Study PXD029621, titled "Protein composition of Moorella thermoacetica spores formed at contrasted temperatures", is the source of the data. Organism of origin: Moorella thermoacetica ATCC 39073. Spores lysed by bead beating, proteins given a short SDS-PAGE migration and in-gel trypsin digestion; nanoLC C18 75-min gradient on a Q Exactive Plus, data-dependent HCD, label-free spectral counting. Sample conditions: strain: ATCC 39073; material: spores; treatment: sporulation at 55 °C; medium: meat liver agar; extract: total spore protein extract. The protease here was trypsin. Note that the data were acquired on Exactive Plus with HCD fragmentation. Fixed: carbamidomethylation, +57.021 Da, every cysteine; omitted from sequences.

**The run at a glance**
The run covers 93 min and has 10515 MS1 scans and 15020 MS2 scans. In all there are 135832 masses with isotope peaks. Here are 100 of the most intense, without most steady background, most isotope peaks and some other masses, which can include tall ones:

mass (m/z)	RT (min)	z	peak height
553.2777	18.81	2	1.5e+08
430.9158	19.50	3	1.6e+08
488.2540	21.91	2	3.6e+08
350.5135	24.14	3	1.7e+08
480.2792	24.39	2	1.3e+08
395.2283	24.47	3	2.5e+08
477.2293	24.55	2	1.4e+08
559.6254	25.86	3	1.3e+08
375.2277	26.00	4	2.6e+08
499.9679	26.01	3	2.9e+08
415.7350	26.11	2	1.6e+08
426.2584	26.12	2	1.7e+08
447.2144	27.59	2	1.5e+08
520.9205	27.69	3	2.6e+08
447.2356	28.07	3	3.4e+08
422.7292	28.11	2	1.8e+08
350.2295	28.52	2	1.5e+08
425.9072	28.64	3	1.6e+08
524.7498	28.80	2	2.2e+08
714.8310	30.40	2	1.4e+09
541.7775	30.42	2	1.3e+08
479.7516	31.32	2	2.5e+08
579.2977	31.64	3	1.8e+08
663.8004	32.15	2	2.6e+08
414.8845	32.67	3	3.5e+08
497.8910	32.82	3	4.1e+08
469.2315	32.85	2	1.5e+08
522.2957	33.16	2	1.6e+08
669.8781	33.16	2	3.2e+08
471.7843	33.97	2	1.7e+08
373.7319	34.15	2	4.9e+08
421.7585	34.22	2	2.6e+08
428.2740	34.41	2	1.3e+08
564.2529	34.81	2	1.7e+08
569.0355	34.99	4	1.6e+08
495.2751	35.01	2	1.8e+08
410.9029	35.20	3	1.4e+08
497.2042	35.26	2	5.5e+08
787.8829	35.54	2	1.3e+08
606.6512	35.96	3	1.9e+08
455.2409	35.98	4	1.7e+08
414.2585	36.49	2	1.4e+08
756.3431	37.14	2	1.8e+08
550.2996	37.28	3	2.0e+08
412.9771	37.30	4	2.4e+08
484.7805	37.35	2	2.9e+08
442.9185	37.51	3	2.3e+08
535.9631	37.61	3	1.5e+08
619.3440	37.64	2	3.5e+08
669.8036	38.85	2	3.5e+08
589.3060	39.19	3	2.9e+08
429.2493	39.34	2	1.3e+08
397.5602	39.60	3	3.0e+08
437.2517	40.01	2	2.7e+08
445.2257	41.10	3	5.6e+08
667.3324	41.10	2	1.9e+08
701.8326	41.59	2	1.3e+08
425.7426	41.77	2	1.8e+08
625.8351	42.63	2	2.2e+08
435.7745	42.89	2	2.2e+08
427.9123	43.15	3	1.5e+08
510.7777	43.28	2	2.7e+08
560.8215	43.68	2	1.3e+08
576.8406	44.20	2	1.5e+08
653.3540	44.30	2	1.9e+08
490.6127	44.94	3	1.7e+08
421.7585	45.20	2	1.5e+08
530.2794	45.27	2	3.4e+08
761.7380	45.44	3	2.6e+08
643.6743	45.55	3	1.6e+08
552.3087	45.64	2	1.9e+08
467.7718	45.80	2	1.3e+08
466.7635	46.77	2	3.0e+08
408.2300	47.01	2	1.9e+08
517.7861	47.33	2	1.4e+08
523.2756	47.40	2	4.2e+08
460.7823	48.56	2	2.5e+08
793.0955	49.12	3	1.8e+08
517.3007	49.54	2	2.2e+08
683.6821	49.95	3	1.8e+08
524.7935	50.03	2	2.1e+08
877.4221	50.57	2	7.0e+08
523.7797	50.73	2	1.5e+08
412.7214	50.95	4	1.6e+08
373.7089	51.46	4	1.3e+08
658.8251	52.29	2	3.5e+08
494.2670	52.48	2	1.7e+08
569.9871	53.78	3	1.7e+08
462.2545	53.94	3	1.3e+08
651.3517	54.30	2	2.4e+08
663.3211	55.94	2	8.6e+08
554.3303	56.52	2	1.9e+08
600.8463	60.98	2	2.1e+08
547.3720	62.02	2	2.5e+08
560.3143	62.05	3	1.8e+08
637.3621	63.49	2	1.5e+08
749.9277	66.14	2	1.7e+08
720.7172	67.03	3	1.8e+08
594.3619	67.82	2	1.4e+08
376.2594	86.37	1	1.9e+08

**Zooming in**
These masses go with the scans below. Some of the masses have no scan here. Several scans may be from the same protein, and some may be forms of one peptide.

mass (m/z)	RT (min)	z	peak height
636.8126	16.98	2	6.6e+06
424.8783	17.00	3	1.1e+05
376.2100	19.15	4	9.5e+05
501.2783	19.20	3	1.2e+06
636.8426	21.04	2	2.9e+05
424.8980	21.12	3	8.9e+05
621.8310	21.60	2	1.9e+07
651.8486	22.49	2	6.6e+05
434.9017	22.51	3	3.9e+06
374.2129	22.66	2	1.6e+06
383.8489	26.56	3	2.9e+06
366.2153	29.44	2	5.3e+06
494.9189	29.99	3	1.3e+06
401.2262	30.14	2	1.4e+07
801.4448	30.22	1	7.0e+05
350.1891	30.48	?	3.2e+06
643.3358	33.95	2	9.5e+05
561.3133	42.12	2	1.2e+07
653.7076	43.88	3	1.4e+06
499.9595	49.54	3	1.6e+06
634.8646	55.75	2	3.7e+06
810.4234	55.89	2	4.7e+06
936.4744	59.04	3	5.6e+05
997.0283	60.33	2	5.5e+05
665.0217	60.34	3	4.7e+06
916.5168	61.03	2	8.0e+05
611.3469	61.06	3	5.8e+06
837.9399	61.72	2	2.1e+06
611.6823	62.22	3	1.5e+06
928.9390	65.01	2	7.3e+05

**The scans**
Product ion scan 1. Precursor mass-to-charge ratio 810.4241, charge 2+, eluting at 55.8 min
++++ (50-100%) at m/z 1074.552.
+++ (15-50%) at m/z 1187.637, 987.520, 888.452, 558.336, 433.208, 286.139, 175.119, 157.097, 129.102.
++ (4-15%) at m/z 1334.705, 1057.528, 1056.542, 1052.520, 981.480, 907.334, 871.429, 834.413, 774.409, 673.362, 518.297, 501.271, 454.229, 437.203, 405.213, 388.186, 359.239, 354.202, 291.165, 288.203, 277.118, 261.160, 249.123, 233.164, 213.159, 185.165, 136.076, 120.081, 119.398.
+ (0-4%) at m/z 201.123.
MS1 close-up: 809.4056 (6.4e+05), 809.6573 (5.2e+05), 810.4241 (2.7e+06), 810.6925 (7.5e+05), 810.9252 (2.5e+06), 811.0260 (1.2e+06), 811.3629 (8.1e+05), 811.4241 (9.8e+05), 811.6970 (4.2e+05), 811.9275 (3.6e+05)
Interpretation: GVEFISVNTDAQALR [99%]
From: Cell division protein FtsZ (ftsZ, Q2RK72)
Ion assignments: 1074.552 is y10, 888.452 is y8, 286.139 is b3, 157.097 is b2, 129.102 is a2, 1187.637 is y11, 987.520 is y9, 558.336 is y5, 433.208 is b4, 175.119 is y1, 774.409 is y7, 277.118 is EF internal, 120.081 is Imm-F, 405.213 is a4, 1334.705 is y12, 1057.528 is y10-17, 233.164 is FI-28 internal, 673.362 is y6, 249.123 is EF-28 internal, 871.429 is y8-17, 359.239 is y3, 1056.542 is y10-18, 288.203 is y2, 261.160 is FI internal, 201.123 is IS internal

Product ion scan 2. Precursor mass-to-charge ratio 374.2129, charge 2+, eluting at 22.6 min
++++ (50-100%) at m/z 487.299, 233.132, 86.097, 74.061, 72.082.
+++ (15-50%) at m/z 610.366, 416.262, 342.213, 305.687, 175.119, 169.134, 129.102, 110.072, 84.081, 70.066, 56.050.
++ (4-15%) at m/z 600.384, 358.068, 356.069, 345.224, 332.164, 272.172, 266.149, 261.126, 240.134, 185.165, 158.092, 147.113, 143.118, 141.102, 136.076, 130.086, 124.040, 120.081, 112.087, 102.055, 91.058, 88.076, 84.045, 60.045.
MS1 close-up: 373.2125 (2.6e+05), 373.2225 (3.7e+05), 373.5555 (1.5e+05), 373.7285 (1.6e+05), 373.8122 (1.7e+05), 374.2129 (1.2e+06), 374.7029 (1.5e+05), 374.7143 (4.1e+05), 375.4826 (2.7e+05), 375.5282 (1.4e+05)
Interpretation: M(ox)IAAGLR [99%]
From: Cell division protein FtsZ (ftsZ, Q2RK72)
Ion assignments: 86.097 is Imm-L/I, 233.132 is a2, 487.299 is y5, 175.119 is y1, 416.262 is y4, 342.213 is precursor-64^2, 345.224 is y3, 261.126 is b2, 158.092 is y1-17, 112.087 is Imm-R-17, 600.384 is y6, 332.164 is b3

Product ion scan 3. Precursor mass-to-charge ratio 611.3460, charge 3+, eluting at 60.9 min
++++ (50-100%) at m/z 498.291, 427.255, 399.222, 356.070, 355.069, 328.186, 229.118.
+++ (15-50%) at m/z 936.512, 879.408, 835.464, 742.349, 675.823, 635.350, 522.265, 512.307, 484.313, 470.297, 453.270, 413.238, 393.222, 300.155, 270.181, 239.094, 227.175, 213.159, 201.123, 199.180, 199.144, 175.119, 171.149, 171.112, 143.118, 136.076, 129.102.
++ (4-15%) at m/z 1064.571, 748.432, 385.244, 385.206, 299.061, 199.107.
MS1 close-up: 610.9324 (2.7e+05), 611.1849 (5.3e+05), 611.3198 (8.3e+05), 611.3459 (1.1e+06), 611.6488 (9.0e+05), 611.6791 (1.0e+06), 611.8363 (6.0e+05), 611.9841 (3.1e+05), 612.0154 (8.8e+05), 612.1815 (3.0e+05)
Interpretation: LLQVADKQTSILEAFR [99%]
From: Cell division protein FtsZ (ftsZ, Q2RK72)
Ion assignments: 199.180 is a2, 635.350 is y5, 522.265 is y4, 175.119 is y1, 936.512 is y8, 835.464 is y7, 227.175 is b2, 393.222 is y3, 1064.571 is y9, 748.432 is y6

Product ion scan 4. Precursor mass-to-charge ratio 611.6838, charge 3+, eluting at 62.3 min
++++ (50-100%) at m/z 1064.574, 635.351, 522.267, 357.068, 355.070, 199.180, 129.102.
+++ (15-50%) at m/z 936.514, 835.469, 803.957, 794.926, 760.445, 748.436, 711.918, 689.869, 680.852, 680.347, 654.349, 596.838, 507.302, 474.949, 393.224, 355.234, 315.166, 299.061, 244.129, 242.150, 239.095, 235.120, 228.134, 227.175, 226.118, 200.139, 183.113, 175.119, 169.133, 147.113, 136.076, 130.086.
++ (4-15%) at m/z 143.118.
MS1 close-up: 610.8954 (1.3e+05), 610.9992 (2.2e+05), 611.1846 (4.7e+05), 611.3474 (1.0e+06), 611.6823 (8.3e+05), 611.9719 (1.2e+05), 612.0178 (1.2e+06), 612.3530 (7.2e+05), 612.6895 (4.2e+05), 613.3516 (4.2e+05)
Interpretation: LLQVADKQTSILEAFR via the M+1 peak [99%]
From: Cell division protein FtsZ (ftsZ, Q2RK72)
Ion assignments: 199.180 is a2, 635.351 is y5, 1064.574 is y9, 522.267 is y4, 936.514 is y8, 175.119 is y1, 244.129 is DK internal, 227.175 is b2, 835.469 is y7, 393.224 is y3, 355.234 is b3, 794.926 is y14-17^2, 228.134 is QV internal, 200.139 is QV-28 internal, 748.436 is y6, 315.166 is ADK internal, 689.869 is y12^2, 654.349 is y11^2, 242.150 is LQ internal, 596.838 is y10^2

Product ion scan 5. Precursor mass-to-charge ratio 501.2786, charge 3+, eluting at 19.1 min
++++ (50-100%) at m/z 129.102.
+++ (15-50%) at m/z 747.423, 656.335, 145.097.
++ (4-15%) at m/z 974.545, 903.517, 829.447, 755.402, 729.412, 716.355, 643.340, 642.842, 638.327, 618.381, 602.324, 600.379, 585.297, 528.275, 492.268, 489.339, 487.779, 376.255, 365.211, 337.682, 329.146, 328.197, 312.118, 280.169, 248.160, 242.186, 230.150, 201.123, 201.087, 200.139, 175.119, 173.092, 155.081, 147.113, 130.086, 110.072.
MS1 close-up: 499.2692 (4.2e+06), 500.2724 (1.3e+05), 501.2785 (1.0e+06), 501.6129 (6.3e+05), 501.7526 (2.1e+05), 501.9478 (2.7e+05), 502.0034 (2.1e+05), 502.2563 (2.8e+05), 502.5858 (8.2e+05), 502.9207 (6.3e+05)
Interpretation: AKQAEAGVEELKTK [99%]
From: Cell division protein FtsZ (ftsZ, Q2RK72)
Ion assignments: 129.102 is y1-18, 747.423 is y6, 656.335 is b7, 618.381 is y5, 365.211 is y6-18^2, 200.139 is b2, 489.339 is y4, 248.160 is y2, 173.092 is AE-28 internal, 376.255 is y3, 643.340 is y12-17^2, 729.412 is y6-18, 642.842 is y12-18^2, 903.517 is y8, 147.113 is y1, 201.087 is AE internal, 130.086 is y1-17, 528.275 is b5, 328.197 is b3, 242.186 is LK internal, 974.545 is y9, 755.402 is b8, 638.327 is b7-18, 230.150 is y2-18, 329.146 is QAE internal, 487.779 is y9^2

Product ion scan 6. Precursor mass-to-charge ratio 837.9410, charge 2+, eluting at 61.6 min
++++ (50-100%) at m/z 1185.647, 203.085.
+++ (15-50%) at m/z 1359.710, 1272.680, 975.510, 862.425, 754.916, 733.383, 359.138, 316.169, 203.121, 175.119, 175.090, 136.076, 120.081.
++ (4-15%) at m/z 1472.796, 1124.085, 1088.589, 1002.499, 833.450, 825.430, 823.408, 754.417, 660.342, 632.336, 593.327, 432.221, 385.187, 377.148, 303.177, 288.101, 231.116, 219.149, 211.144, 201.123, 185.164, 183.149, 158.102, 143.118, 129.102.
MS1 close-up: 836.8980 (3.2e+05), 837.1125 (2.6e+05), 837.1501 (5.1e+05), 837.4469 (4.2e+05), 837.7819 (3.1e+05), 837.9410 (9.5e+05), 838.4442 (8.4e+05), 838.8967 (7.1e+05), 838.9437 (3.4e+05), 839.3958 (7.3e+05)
Interpretation: MAISSPLLETSIEGAR [99%]
From: Cell division protein FtsZ (ftsZ, Q2RK72)
Ion assignments: 1185.647 is y11, 203.085 is b2, 1359.710 is y13, 862.425 is y8, 975.510 is y9, 1272.680 is y12, 733.383 is y7, 175.119 is y1, 175.090 is a2, 316.169 is b3, 303.177 is y3, 593.327 is y11^2, 1088.589 is y10, 632.336 is y6, 183.149 is PL-28 internal, 211.144 is PL internal, 201.123 is IS internal, 432.221 is y4, 1472.796 is y14, 385.187 is b4-18

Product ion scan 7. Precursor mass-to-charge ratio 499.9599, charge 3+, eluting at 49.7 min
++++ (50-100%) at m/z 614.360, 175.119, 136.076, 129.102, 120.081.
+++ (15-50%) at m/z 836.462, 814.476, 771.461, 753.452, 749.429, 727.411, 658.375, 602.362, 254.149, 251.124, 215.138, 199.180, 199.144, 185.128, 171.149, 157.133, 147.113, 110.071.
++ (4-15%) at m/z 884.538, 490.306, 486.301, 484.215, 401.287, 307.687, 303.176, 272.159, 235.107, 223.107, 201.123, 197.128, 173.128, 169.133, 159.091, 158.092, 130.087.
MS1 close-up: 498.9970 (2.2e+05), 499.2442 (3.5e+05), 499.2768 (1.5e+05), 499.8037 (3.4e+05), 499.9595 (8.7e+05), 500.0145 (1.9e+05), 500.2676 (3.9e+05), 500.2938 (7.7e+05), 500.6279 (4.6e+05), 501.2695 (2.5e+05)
Interpretation: TKVDTLIIIPNDR [90%]
From: Cell division protein FtsZ (ftsZ, Q2RK72)
Ion assignments: 175.119 is y1, 771.461 is b7, 658.375 is b6, 727.411 is y6, 749.429 is precursor^2, 251.124 is y4^2, 753.452 is b7-18, 884.538 is b8, 484.215 is y4-17, 158.092 is y1-17

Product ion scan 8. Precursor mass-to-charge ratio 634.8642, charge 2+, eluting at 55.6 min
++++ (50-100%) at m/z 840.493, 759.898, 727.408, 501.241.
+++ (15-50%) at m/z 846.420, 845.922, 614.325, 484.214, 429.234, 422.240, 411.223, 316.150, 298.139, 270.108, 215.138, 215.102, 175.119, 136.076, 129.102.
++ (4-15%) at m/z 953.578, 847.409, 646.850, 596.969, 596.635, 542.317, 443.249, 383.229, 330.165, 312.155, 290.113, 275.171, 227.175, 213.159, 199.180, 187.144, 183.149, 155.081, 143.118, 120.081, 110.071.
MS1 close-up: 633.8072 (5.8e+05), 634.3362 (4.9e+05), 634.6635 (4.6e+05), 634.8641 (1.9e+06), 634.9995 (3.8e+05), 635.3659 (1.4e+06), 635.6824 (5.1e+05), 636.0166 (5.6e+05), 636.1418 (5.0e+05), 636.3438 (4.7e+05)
Relative to scan 7, the neutral mass is about 229.14 Da lighter. Recurring here: scan 7's y1 and y6. Shifted by that mass: that scan's b6 to 429.234 (b4 here), b7 to 542.317 (b5 here).
Interpretation: VDTLIIIPNDR [99%]
From: Cell division protein FtsZ (ftsZ, Q2RK72)
Ion assignments: 727.408 is y6, 501.241 is y4, 840.493 is y7, 175.119 is y1, 614.325 is y5, 316.150 is b3, 298.139 is b3-18, 411.223 is b4-18, 215.102 is b2, 215.138 is TL internal, 484.214 is y4-17, 429.234 is b4, 187.144 is TL-28 internal, 312.155 is DTL-18 internal, 443.249 is DTLI internal, 199.180 is LI-28 internal, 330.165 is DTL internal, 953.578 is y8, 227.175 is LI internal, 542.317 is b5

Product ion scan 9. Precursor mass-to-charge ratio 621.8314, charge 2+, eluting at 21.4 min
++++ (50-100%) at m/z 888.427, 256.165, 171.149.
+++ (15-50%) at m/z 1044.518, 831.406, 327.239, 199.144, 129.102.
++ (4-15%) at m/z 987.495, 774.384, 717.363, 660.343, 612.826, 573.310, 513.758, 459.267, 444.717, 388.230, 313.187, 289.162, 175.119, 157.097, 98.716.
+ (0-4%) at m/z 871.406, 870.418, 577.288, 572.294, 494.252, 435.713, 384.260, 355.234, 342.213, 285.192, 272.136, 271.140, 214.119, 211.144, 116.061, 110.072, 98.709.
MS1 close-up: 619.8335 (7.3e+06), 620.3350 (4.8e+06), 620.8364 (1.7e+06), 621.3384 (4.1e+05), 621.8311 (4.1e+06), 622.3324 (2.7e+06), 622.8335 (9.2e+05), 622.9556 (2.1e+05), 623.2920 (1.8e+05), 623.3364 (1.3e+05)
Interpretation: VVGVGGGGSNAVNR [99%]
From: Cell division protein FtsZ (ftsZ, Q2RK72)
Ion assignments: 888.427 is y10, 171.149 is a2, 256.165 is b3, 1044.518 is y12, 199.144 is b2, 129.102 is VG-28 internal, 831.406 is y9, 327.239 is a4, 774.384 is y8, 157.097 is VG internal, 175.119 is y1, 289.162 is y2, 717.363 is y7, 987.495 is y11, 388.230 is y3, 313.187 is VGVG internal, 444.717 is y10^2, 513.758 is y12-18^2, 573.310 is y5, 660.343 is y6, 459.267 is y4, 612.826 is precursor-18^2, 871.406 is y10-17, 214.119 is VN internal, 355.234 is b4, 494.252 is y11^2, 271.140 is GVGG internal, 870.418 is y10-18, 572.294 is y13^2, 272.136 is y2-17, 435.713 is y10-18^2

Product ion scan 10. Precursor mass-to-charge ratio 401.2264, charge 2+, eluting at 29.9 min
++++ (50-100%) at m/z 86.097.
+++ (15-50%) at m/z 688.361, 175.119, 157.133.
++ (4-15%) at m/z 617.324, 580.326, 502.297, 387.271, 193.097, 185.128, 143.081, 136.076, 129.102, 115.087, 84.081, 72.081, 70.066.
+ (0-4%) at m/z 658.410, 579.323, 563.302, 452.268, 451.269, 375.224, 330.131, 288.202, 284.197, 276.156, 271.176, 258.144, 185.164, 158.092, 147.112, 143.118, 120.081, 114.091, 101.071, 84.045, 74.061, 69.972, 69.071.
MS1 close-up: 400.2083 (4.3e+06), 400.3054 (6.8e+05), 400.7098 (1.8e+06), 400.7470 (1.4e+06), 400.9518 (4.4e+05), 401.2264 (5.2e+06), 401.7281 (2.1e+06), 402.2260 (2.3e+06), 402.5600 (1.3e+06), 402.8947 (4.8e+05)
Interpretation: IADDVLR [99%]
From: Cell division protein FtsZ (ftsZ, Q2RK72)
Ion assignments: 86.097 is Imm-L/I, 157.133 is a2, 688.361 is y6, 175.119 is y1, 617.324 is y5, 72.081 is Imm-V, 387.271 is y3, 185.128 is b2, 502.297 is y4, 271.176 is y2-17, 288.202 is y2, 158.092 is y1-17, 330.131 is DDV internal

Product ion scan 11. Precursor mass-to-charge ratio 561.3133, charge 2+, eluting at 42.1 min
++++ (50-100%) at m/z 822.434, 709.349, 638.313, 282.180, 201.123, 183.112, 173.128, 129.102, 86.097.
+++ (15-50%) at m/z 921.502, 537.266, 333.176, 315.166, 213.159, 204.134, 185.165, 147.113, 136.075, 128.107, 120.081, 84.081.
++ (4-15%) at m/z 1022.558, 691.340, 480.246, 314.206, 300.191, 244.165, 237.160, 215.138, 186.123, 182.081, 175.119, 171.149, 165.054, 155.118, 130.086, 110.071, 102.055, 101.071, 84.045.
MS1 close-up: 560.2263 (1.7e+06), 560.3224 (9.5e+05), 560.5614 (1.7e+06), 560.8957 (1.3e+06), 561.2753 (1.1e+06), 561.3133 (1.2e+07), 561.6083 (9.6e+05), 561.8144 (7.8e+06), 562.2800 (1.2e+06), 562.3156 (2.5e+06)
Interpretation: VTVIATGFEGK [99%]
From: Cell division protein FtsZ (ftsZ, Q2RK72)
Ion assignments: 709.349 is y7, 282.180 is b3-18, 173.128 is a2, 201.123 is b2, 86.097 is Imm-L/I, 822.434 is y8, 183.112 is b2-18, 638.313 is y6, 129.102 is y1-18, 185.165 is VI-28 internal, 921.502 is y9, 204.134 is y2, 537.266 is y5, 120.081 is Imm-F, 84.081 is Imm-K-17, 333.176 is y3, 213.159 is VI internal, 315.166 is y3-18, 147.113 is y1, 300.191 is b3, 480.246 is y4, 691.340 is y7-18, 1022.558 is y10, 102.055 is Imm-E, 130.086 is y1-17, 84.045 is Imm-E-18, 186.123 is y2-18, 314.206 is TVI internal

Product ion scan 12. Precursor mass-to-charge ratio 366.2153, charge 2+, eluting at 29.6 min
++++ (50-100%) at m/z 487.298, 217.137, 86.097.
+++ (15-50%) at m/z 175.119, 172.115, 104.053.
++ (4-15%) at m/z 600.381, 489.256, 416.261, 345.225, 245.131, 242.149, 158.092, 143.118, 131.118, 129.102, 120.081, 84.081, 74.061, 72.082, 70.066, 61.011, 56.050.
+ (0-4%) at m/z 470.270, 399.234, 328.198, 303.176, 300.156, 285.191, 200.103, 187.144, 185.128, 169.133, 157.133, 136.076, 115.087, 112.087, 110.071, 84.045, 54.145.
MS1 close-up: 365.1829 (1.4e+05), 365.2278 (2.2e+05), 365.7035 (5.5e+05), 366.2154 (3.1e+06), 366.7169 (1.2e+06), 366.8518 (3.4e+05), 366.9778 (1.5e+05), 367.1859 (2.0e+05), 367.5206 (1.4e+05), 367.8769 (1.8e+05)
Against scan 2, this peptide measures about 16.00 Da lighter. Shared peaks include scan 2's y1, y3, y4, y5 and y6. Shifted by that mass: that scan's b2 to 245.131.
Interpretation: MIAAGLR [99%]
From: Cell division protein FtsZ (ftsZ, Q2RK72)
Ion assignments: 217.137 is a2, 487.298 is y5, 86.097 is Imm-L/I, 104.053 is Imm-M, 175.119 is y1, 416.261 is y4, 600.381 is y6, 245.131 is b2, 158.092 is y1-17, 345.225 is y3, 242.149 is AGL internal, 328.198 is y3-17, 470.270 is y5-17, 157.133 is IA-28 internal, 112.087 is Imm-R-17, 200.103 is AAG internal, 399.234 is y4-17, 185.128 is IA internal

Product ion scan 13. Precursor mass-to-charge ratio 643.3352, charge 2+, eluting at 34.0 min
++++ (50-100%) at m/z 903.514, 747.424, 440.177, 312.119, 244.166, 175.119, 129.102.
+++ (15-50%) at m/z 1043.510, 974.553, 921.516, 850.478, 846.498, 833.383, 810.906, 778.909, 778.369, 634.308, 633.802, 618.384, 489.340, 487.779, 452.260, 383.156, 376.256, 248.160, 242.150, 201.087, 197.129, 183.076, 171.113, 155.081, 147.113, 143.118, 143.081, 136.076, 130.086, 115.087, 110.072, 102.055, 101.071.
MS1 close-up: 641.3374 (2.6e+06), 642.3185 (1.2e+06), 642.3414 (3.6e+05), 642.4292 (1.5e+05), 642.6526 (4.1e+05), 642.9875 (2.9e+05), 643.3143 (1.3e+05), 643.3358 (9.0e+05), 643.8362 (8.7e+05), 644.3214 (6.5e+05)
Compared with scan 5, the neutral mass is about 216.16 Da lighter. The peaks in common include scan 5's y2, y3, y4, y5, y6, y8, y9 and y9^2. Moved by the same mass: scan 5's b5 to 312.119 (b3 here), b7 to 440.177 (b5 here).
Interpretation: (pyro)-QAEAGVEELKTK [99%]
From: Cell division protein FtsZ (ftsZ, Q2RK72)
Ion assignments: 129.102 is y1-18, 312.119 is b3, 747.424 is y6, 440.177 is b5, 903.514 is y8, 147.113 is y1, 102.055 is Imm-E, 383.156 is b4, 183.076 is b2, 487.779 is y9^2, 248.160 is y2, 376.256 is y3, 201.087 is AE internal, 618.384 is y5, 155.081 is a2, 489.340 is y4, 846.498 is y7, 101.071 is Imm-Q, 974.553 is y9, 452.260 is y8^2, 130.086 is y1-17

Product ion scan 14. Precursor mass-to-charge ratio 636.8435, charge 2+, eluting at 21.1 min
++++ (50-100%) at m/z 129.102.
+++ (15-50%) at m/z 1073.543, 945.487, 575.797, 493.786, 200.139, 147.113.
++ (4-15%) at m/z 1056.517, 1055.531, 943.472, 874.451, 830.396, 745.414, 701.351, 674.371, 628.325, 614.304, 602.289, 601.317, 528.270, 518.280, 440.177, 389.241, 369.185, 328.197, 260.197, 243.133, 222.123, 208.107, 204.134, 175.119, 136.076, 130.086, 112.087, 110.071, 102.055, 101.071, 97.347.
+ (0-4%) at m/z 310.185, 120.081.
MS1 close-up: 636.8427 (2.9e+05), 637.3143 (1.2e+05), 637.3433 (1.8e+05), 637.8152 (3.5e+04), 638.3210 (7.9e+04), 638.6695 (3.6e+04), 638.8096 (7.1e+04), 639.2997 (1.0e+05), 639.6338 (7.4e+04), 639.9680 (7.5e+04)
Against scan 5, this peptide measures about 229.14 Da lighter. Shared peaks include scan 5's b2, b3, b5 and y1. Moved by the same mass: that scan's y4 to 260.197 (y2 here), y5 to 389.241 (y3 here), y6 to 518.280 (y4 here), y8 to 674.371 (y6 here), y9 to 745.414 (y7 here).
Interpretation: AKQAEAGVEELK [99%]
From: Cell division protein FtsZ (ftsZ, Q2RK72)
Ion assignments: 129.102 is y1-18, 945.487 is y9, 200.139 is b2, 147.113 is y1, 1073.543 is y10, 1056.517 is y10-17, 528.270 is b5, 745.414 is y7, 874.451 is y8, 674.371 is y6, 328.197 is b3, 260.197 is y2, 130.086 is y1-17, 518.280 is y4, 601.317 is y11^2, 243.133 is EL internal, 628.325 is precursor-17^2, 101.071 is Imm-Q, 102.055 is Imm-E, 389.241 is y3, 1055.531 is y10-18, 310.185 is b3-18

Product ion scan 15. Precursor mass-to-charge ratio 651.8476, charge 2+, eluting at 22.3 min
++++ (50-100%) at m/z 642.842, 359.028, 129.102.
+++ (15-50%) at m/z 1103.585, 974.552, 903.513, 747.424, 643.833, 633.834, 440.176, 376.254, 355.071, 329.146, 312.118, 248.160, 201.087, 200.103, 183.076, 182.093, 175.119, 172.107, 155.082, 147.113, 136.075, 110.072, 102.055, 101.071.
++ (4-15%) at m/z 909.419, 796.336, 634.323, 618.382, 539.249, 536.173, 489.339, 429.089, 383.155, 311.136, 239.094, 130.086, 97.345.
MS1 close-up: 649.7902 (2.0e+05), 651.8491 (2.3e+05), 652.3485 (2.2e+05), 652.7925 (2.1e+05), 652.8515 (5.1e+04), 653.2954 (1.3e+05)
Relative to scan 13, the neutral mass is about 17.02 Da heavier. Shared peaks include scan 13's y1, y2, y3, y4, y5, y6, y8 and y9. Moved by the same mass: that scan's b2 to 200.103, b3 to 329.146.
Interpretation: QAEAGVEELKTK [99%]
From: Cell division protein FtsZ (ftsZ, Q2RK72)
Ion assignments: 642.842 is precursor-18^2, 129.102 is y1-18, 903.513 is y8, 747.424 is y6, 312.118 is b3-17, 974.552 is y9, 1103.585 is y10, 200.103 is b2, 248.160 is y2, 440.176 is b5-17, 147.113 is y1, 102.055 is Imm-E, 172.107 is a2, 182.093 is b2-18, 376.254 is y3, 183.076 is b2-17, 101.071 is a1, 329.146 is b3, 201.087 is AE internal, 618.382 is y5, 383.155 is b4-17, 130.086 is y1-17, 489.339 is y4, 311.136 is b3-18, 539.249 is b6-17

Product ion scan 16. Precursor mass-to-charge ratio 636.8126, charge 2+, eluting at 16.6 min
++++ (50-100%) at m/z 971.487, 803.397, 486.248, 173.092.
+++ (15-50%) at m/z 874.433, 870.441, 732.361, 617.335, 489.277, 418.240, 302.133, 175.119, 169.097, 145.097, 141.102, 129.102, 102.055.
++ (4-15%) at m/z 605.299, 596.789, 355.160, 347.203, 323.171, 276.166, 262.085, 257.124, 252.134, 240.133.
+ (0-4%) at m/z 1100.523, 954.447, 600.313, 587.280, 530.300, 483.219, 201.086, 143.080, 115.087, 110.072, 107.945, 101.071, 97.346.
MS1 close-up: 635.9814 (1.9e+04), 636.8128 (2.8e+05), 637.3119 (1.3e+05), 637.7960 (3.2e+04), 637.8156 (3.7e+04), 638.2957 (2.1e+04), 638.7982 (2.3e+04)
Interpretation: TAEPAADQAAATR [99%]
From: Cell division protein FtsZ (ftsZ, Q2RK72)
Ion assignments: 486.248 is y10^2, 971.487 is y10, 173.092 is b2, 803.397 is y8, 145.097 is a2, 732.361 is y7, 617.335 is y6, 169.097 is PA internal, 874.433 is y9, 141.102 is PA-28 internal, 489.277 is y5, 418.240 is y4, 302.133 is b3, 102.055 is Imm-E, 175.119 is y1, 240.133 is PAA internal, 355.160 is PAAD internal, 347.203 is y3, 276.166 is y2, 201.086 is AE internal, 483.219 is PAADQ internal, 101.071 is Imm-Q, 115.087 is AA-28 internal, 143.080 is AA internal, 1100.523 is y11, 600.313 is y6-17

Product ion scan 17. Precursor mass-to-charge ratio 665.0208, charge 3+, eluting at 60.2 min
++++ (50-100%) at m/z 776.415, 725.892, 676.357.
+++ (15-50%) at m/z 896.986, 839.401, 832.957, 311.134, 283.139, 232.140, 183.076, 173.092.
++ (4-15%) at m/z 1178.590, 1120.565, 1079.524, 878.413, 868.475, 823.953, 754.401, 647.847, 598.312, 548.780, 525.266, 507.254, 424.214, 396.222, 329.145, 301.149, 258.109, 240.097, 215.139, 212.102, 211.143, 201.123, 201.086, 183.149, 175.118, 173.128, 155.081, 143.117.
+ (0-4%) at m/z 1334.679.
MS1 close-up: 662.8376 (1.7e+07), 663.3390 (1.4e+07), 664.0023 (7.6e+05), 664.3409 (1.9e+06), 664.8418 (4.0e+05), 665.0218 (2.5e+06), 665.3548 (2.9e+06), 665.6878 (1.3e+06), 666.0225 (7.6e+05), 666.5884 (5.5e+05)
Interpretation: EAGALTVGVVTRPFSFEGR [99%]
From: Cell division protein FtsZ (ftsZ, Q2RK72)
Ion assignments: 776.415 is y14^2, 676.357 is y12^2, 725.892 is y13^2, 832.957 is y15^2, 896.986 is y17^2, 311.134 is b4-18, 232.140 is y2, 183.076 is b2-18, 173.092 is a2, 839.401 is y7, 598.312 is y10^2, 175.118 is y1, 258.109 is b3, 647.847 is y11^2, 525.266 is b6-18, 329.145 is b4, 868.475 is y16^2, 173.128 is TV-28 internal, 215.139 is LT internal, 1079.524 is y9-17, 201.086 is b2, 1178.590 is y10-17, 823.953 is y15-18^2, 424.214 is b5-18, 201.123 is TV internal, 301.149 is a4, 240.097 is b3-18, 548.780 is y9^2, 1334.679 is y12-17

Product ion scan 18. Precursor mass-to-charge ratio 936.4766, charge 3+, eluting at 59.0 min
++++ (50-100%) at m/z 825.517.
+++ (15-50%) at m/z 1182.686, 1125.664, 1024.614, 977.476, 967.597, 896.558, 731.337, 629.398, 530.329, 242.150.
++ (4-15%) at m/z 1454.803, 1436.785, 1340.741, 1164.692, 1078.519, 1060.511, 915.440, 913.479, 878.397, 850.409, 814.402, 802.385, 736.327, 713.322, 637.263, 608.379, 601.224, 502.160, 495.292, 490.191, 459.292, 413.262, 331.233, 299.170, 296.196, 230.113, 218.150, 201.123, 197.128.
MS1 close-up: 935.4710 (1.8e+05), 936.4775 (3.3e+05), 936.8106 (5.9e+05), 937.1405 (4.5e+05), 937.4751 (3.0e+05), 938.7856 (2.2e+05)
Interpretation: LQGADM(ox)VFVTAGM(ox)GGGTGTGAAPVVAQIAK [99%]
From: Cell division protein FtsZ (ftsZ, Q2RK72)
Ion assignments: 825.517 is y8, 1024.614 is y11, 896.558 is y9, 1182.686 is y13, 530.329 is y5, 242.150 is b2, 967.597 is y10, 977.476 is b9, 629.398 is y6, 1125.664 is y12, 731.337 is b7, 495.292 is PVVAQ internal, 878.397 is b8, 299.170 is b3, 459.292 is y4, 218.150 is y2, 331.233 is y3, 608.379 is PVVAQI internal, 296.196 is PVV internal, 197.128 is PV internal, 1078.519 is b10, 850.409 is a8, 413.262 is y8^2, 201.123 is y2-17, 1060.511 is b10-18, 1454.803 is y17, 713.322 is b7-18, 1436.785 is y17-18, 913.479 is b9-64, 1340.741 is y15, 230.113 is TAG internal

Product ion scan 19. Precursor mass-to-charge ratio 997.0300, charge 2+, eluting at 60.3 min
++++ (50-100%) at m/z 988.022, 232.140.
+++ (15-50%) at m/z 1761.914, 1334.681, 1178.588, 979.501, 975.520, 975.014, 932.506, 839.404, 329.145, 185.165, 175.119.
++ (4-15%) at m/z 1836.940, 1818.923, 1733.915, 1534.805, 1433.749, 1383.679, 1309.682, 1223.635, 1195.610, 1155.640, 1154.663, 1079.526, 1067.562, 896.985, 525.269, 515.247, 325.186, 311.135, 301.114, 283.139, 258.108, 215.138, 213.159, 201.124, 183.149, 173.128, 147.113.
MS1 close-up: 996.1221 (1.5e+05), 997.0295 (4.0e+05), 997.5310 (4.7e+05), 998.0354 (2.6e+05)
The same neutral mass as scan 17, in a different charge state and at about the same time. The peaks in common include scan 17's b3, b4, y1, y2, y7 and y17^2.
Interpretation: EAGALTVGVVTRPFSFEGR [90%]
From: Cell division protein FtsZ (ftsZ, Q2RK72)
Ion assignments: 988.022 is precursor-18^2, 232.140 is y2, 932.506 is y18^2, 175.119 is y1, 1334.681 is y12-17, 1761.914 is b17, 839.404 is y7, 329.145 is b4, 1178.588 is y10-17, 1433.749 is y13-17, 1079.526 is y9-17, 311.135 is b4-18, 525.269 is b6-18, 1534.805 is y14-17, 201.124 is TV internal, 173.128 is TV-28 internal, 1818.923 is b18, 258.108 is b3, 1195.610 is y10, 215.138 is LT internal, 896.985 is y17^2, 1733.915 is a17

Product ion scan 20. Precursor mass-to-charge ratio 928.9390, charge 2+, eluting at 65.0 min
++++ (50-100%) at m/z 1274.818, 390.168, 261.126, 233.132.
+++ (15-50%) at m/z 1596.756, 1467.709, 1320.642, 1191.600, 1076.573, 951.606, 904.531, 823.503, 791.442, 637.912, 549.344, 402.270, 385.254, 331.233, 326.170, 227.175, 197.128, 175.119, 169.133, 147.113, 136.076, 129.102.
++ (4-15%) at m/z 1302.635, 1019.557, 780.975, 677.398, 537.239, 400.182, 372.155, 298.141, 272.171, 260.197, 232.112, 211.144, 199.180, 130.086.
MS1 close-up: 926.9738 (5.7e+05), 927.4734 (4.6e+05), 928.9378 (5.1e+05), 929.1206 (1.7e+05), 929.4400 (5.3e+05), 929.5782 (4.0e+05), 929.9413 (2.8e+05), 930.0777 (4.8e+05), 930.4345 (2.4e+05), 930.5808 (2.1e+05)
Interpretation: M(ox)LEFEDGDLNQFAAIK [99%]
From: Cell division protein FtsZ (ftsZ, Q2RK72)
Ion assignments: 261.126 is b2, 390.168 is b3, 233.132 is a2, 1191.600 is y11, 1467.709 is y13, 197.128 is b2-64, 326.170 is b3-64, 1076.573 is y10, 129.102 is y1-18, 147.113 is y1, 1320.642 is y12, 402.270 is y4, 331.233 is y3, 549.344 is y5, 904.531 is y8, 1596.756 is y14, 791.442 is y7, 260.197 is y2, 130.086 is y1-17, 400.182 is GDLN internal, 677.398 is y6, 537.239 is b4, 1302.635 is y12-18, 1019.557 is y9, 372.155 is b3-18

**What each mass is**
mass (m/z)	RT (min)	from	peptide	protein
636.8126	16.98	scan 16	TAEPAADQAAATR	ftsZ
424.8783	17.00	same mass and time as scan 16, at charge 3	TAEPAADQAAATR	ftsZ
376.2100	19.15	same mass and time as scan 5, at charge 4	AKQAEAGVEELKTK	ftsZ
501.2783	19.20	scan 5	AKQAEAGVEELKTK	ftsZ
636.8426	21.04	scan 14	AKQAEAGVEELK	ftsZ
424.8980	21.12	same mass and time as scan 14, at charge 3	AKQAEAGVEELK	ftsZ
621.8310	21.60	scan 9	VVGVGGGGSNAVNR	ftsZ
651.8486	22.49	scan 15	QAEAGVEELKTK	ftsZ
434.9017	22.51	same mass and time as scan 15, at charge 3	QAEAGVEELKTK	ftsZ
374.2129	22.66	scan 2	M(ox)IAAGLR	ftsZ
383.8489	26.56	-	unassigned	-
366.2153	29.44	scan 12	MIAAGLR	ftsZ
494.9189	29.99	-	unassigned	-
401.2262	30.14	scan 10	IADDVLR	ftsZ
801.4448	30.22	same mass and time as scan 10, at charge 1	IADDVLR	ftsZ
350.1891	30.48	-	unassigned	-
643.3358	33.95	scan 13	(pyro)-QAEAGVEELKTK	ftsZ
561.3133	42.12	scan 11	VTVIATGFEGK	ftsZ
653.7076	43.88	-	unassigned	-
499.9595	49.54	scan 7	TKVDTLIIIPNDR	ftsZ
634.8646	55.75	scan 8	VDTLIIIPNDR	ftsZ
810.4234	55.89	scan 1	GVEFISVNTDAQALR	ftsZ
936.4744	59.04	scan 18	LQGADM(ox)VFVTAGM(ox)GGGTGTGAAPVVAQIAK	ftsZ
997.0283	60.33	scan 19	EAGALTVGVVTRPFSFEGR	ftsZ
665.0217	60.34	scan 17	EAGALTVGVVTRPFSFEGR	ftsZ
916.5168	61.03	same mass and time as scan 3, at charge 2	LLQVADKQTSILEAFR	ftsZ
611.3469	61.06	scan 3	LLQVADKQTSILEAFR	ftsZ
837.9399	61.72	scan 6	MAISSPLLETSIEGAR	ftsZ
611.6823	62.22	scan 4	LLQVADKQTSILEAFR via the M+1 peak	ftsZ
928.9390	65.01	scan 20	M(ox)LEFEDGDLNQFAAIK	ftsZ

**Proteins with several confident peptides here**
- Scans 1, 2, 3, 4, 5, 6, 7, 8, 9, 10, 11, 12, 13, 14, 15, 16, 17, 18, 19 and 20: 16 peptides of Cell division protein FtsZ (ftsZ, Q2RK72). These scans cover residues 1-52, 94-142, 145-192, 244-259 and 309-332 of its 355 residues.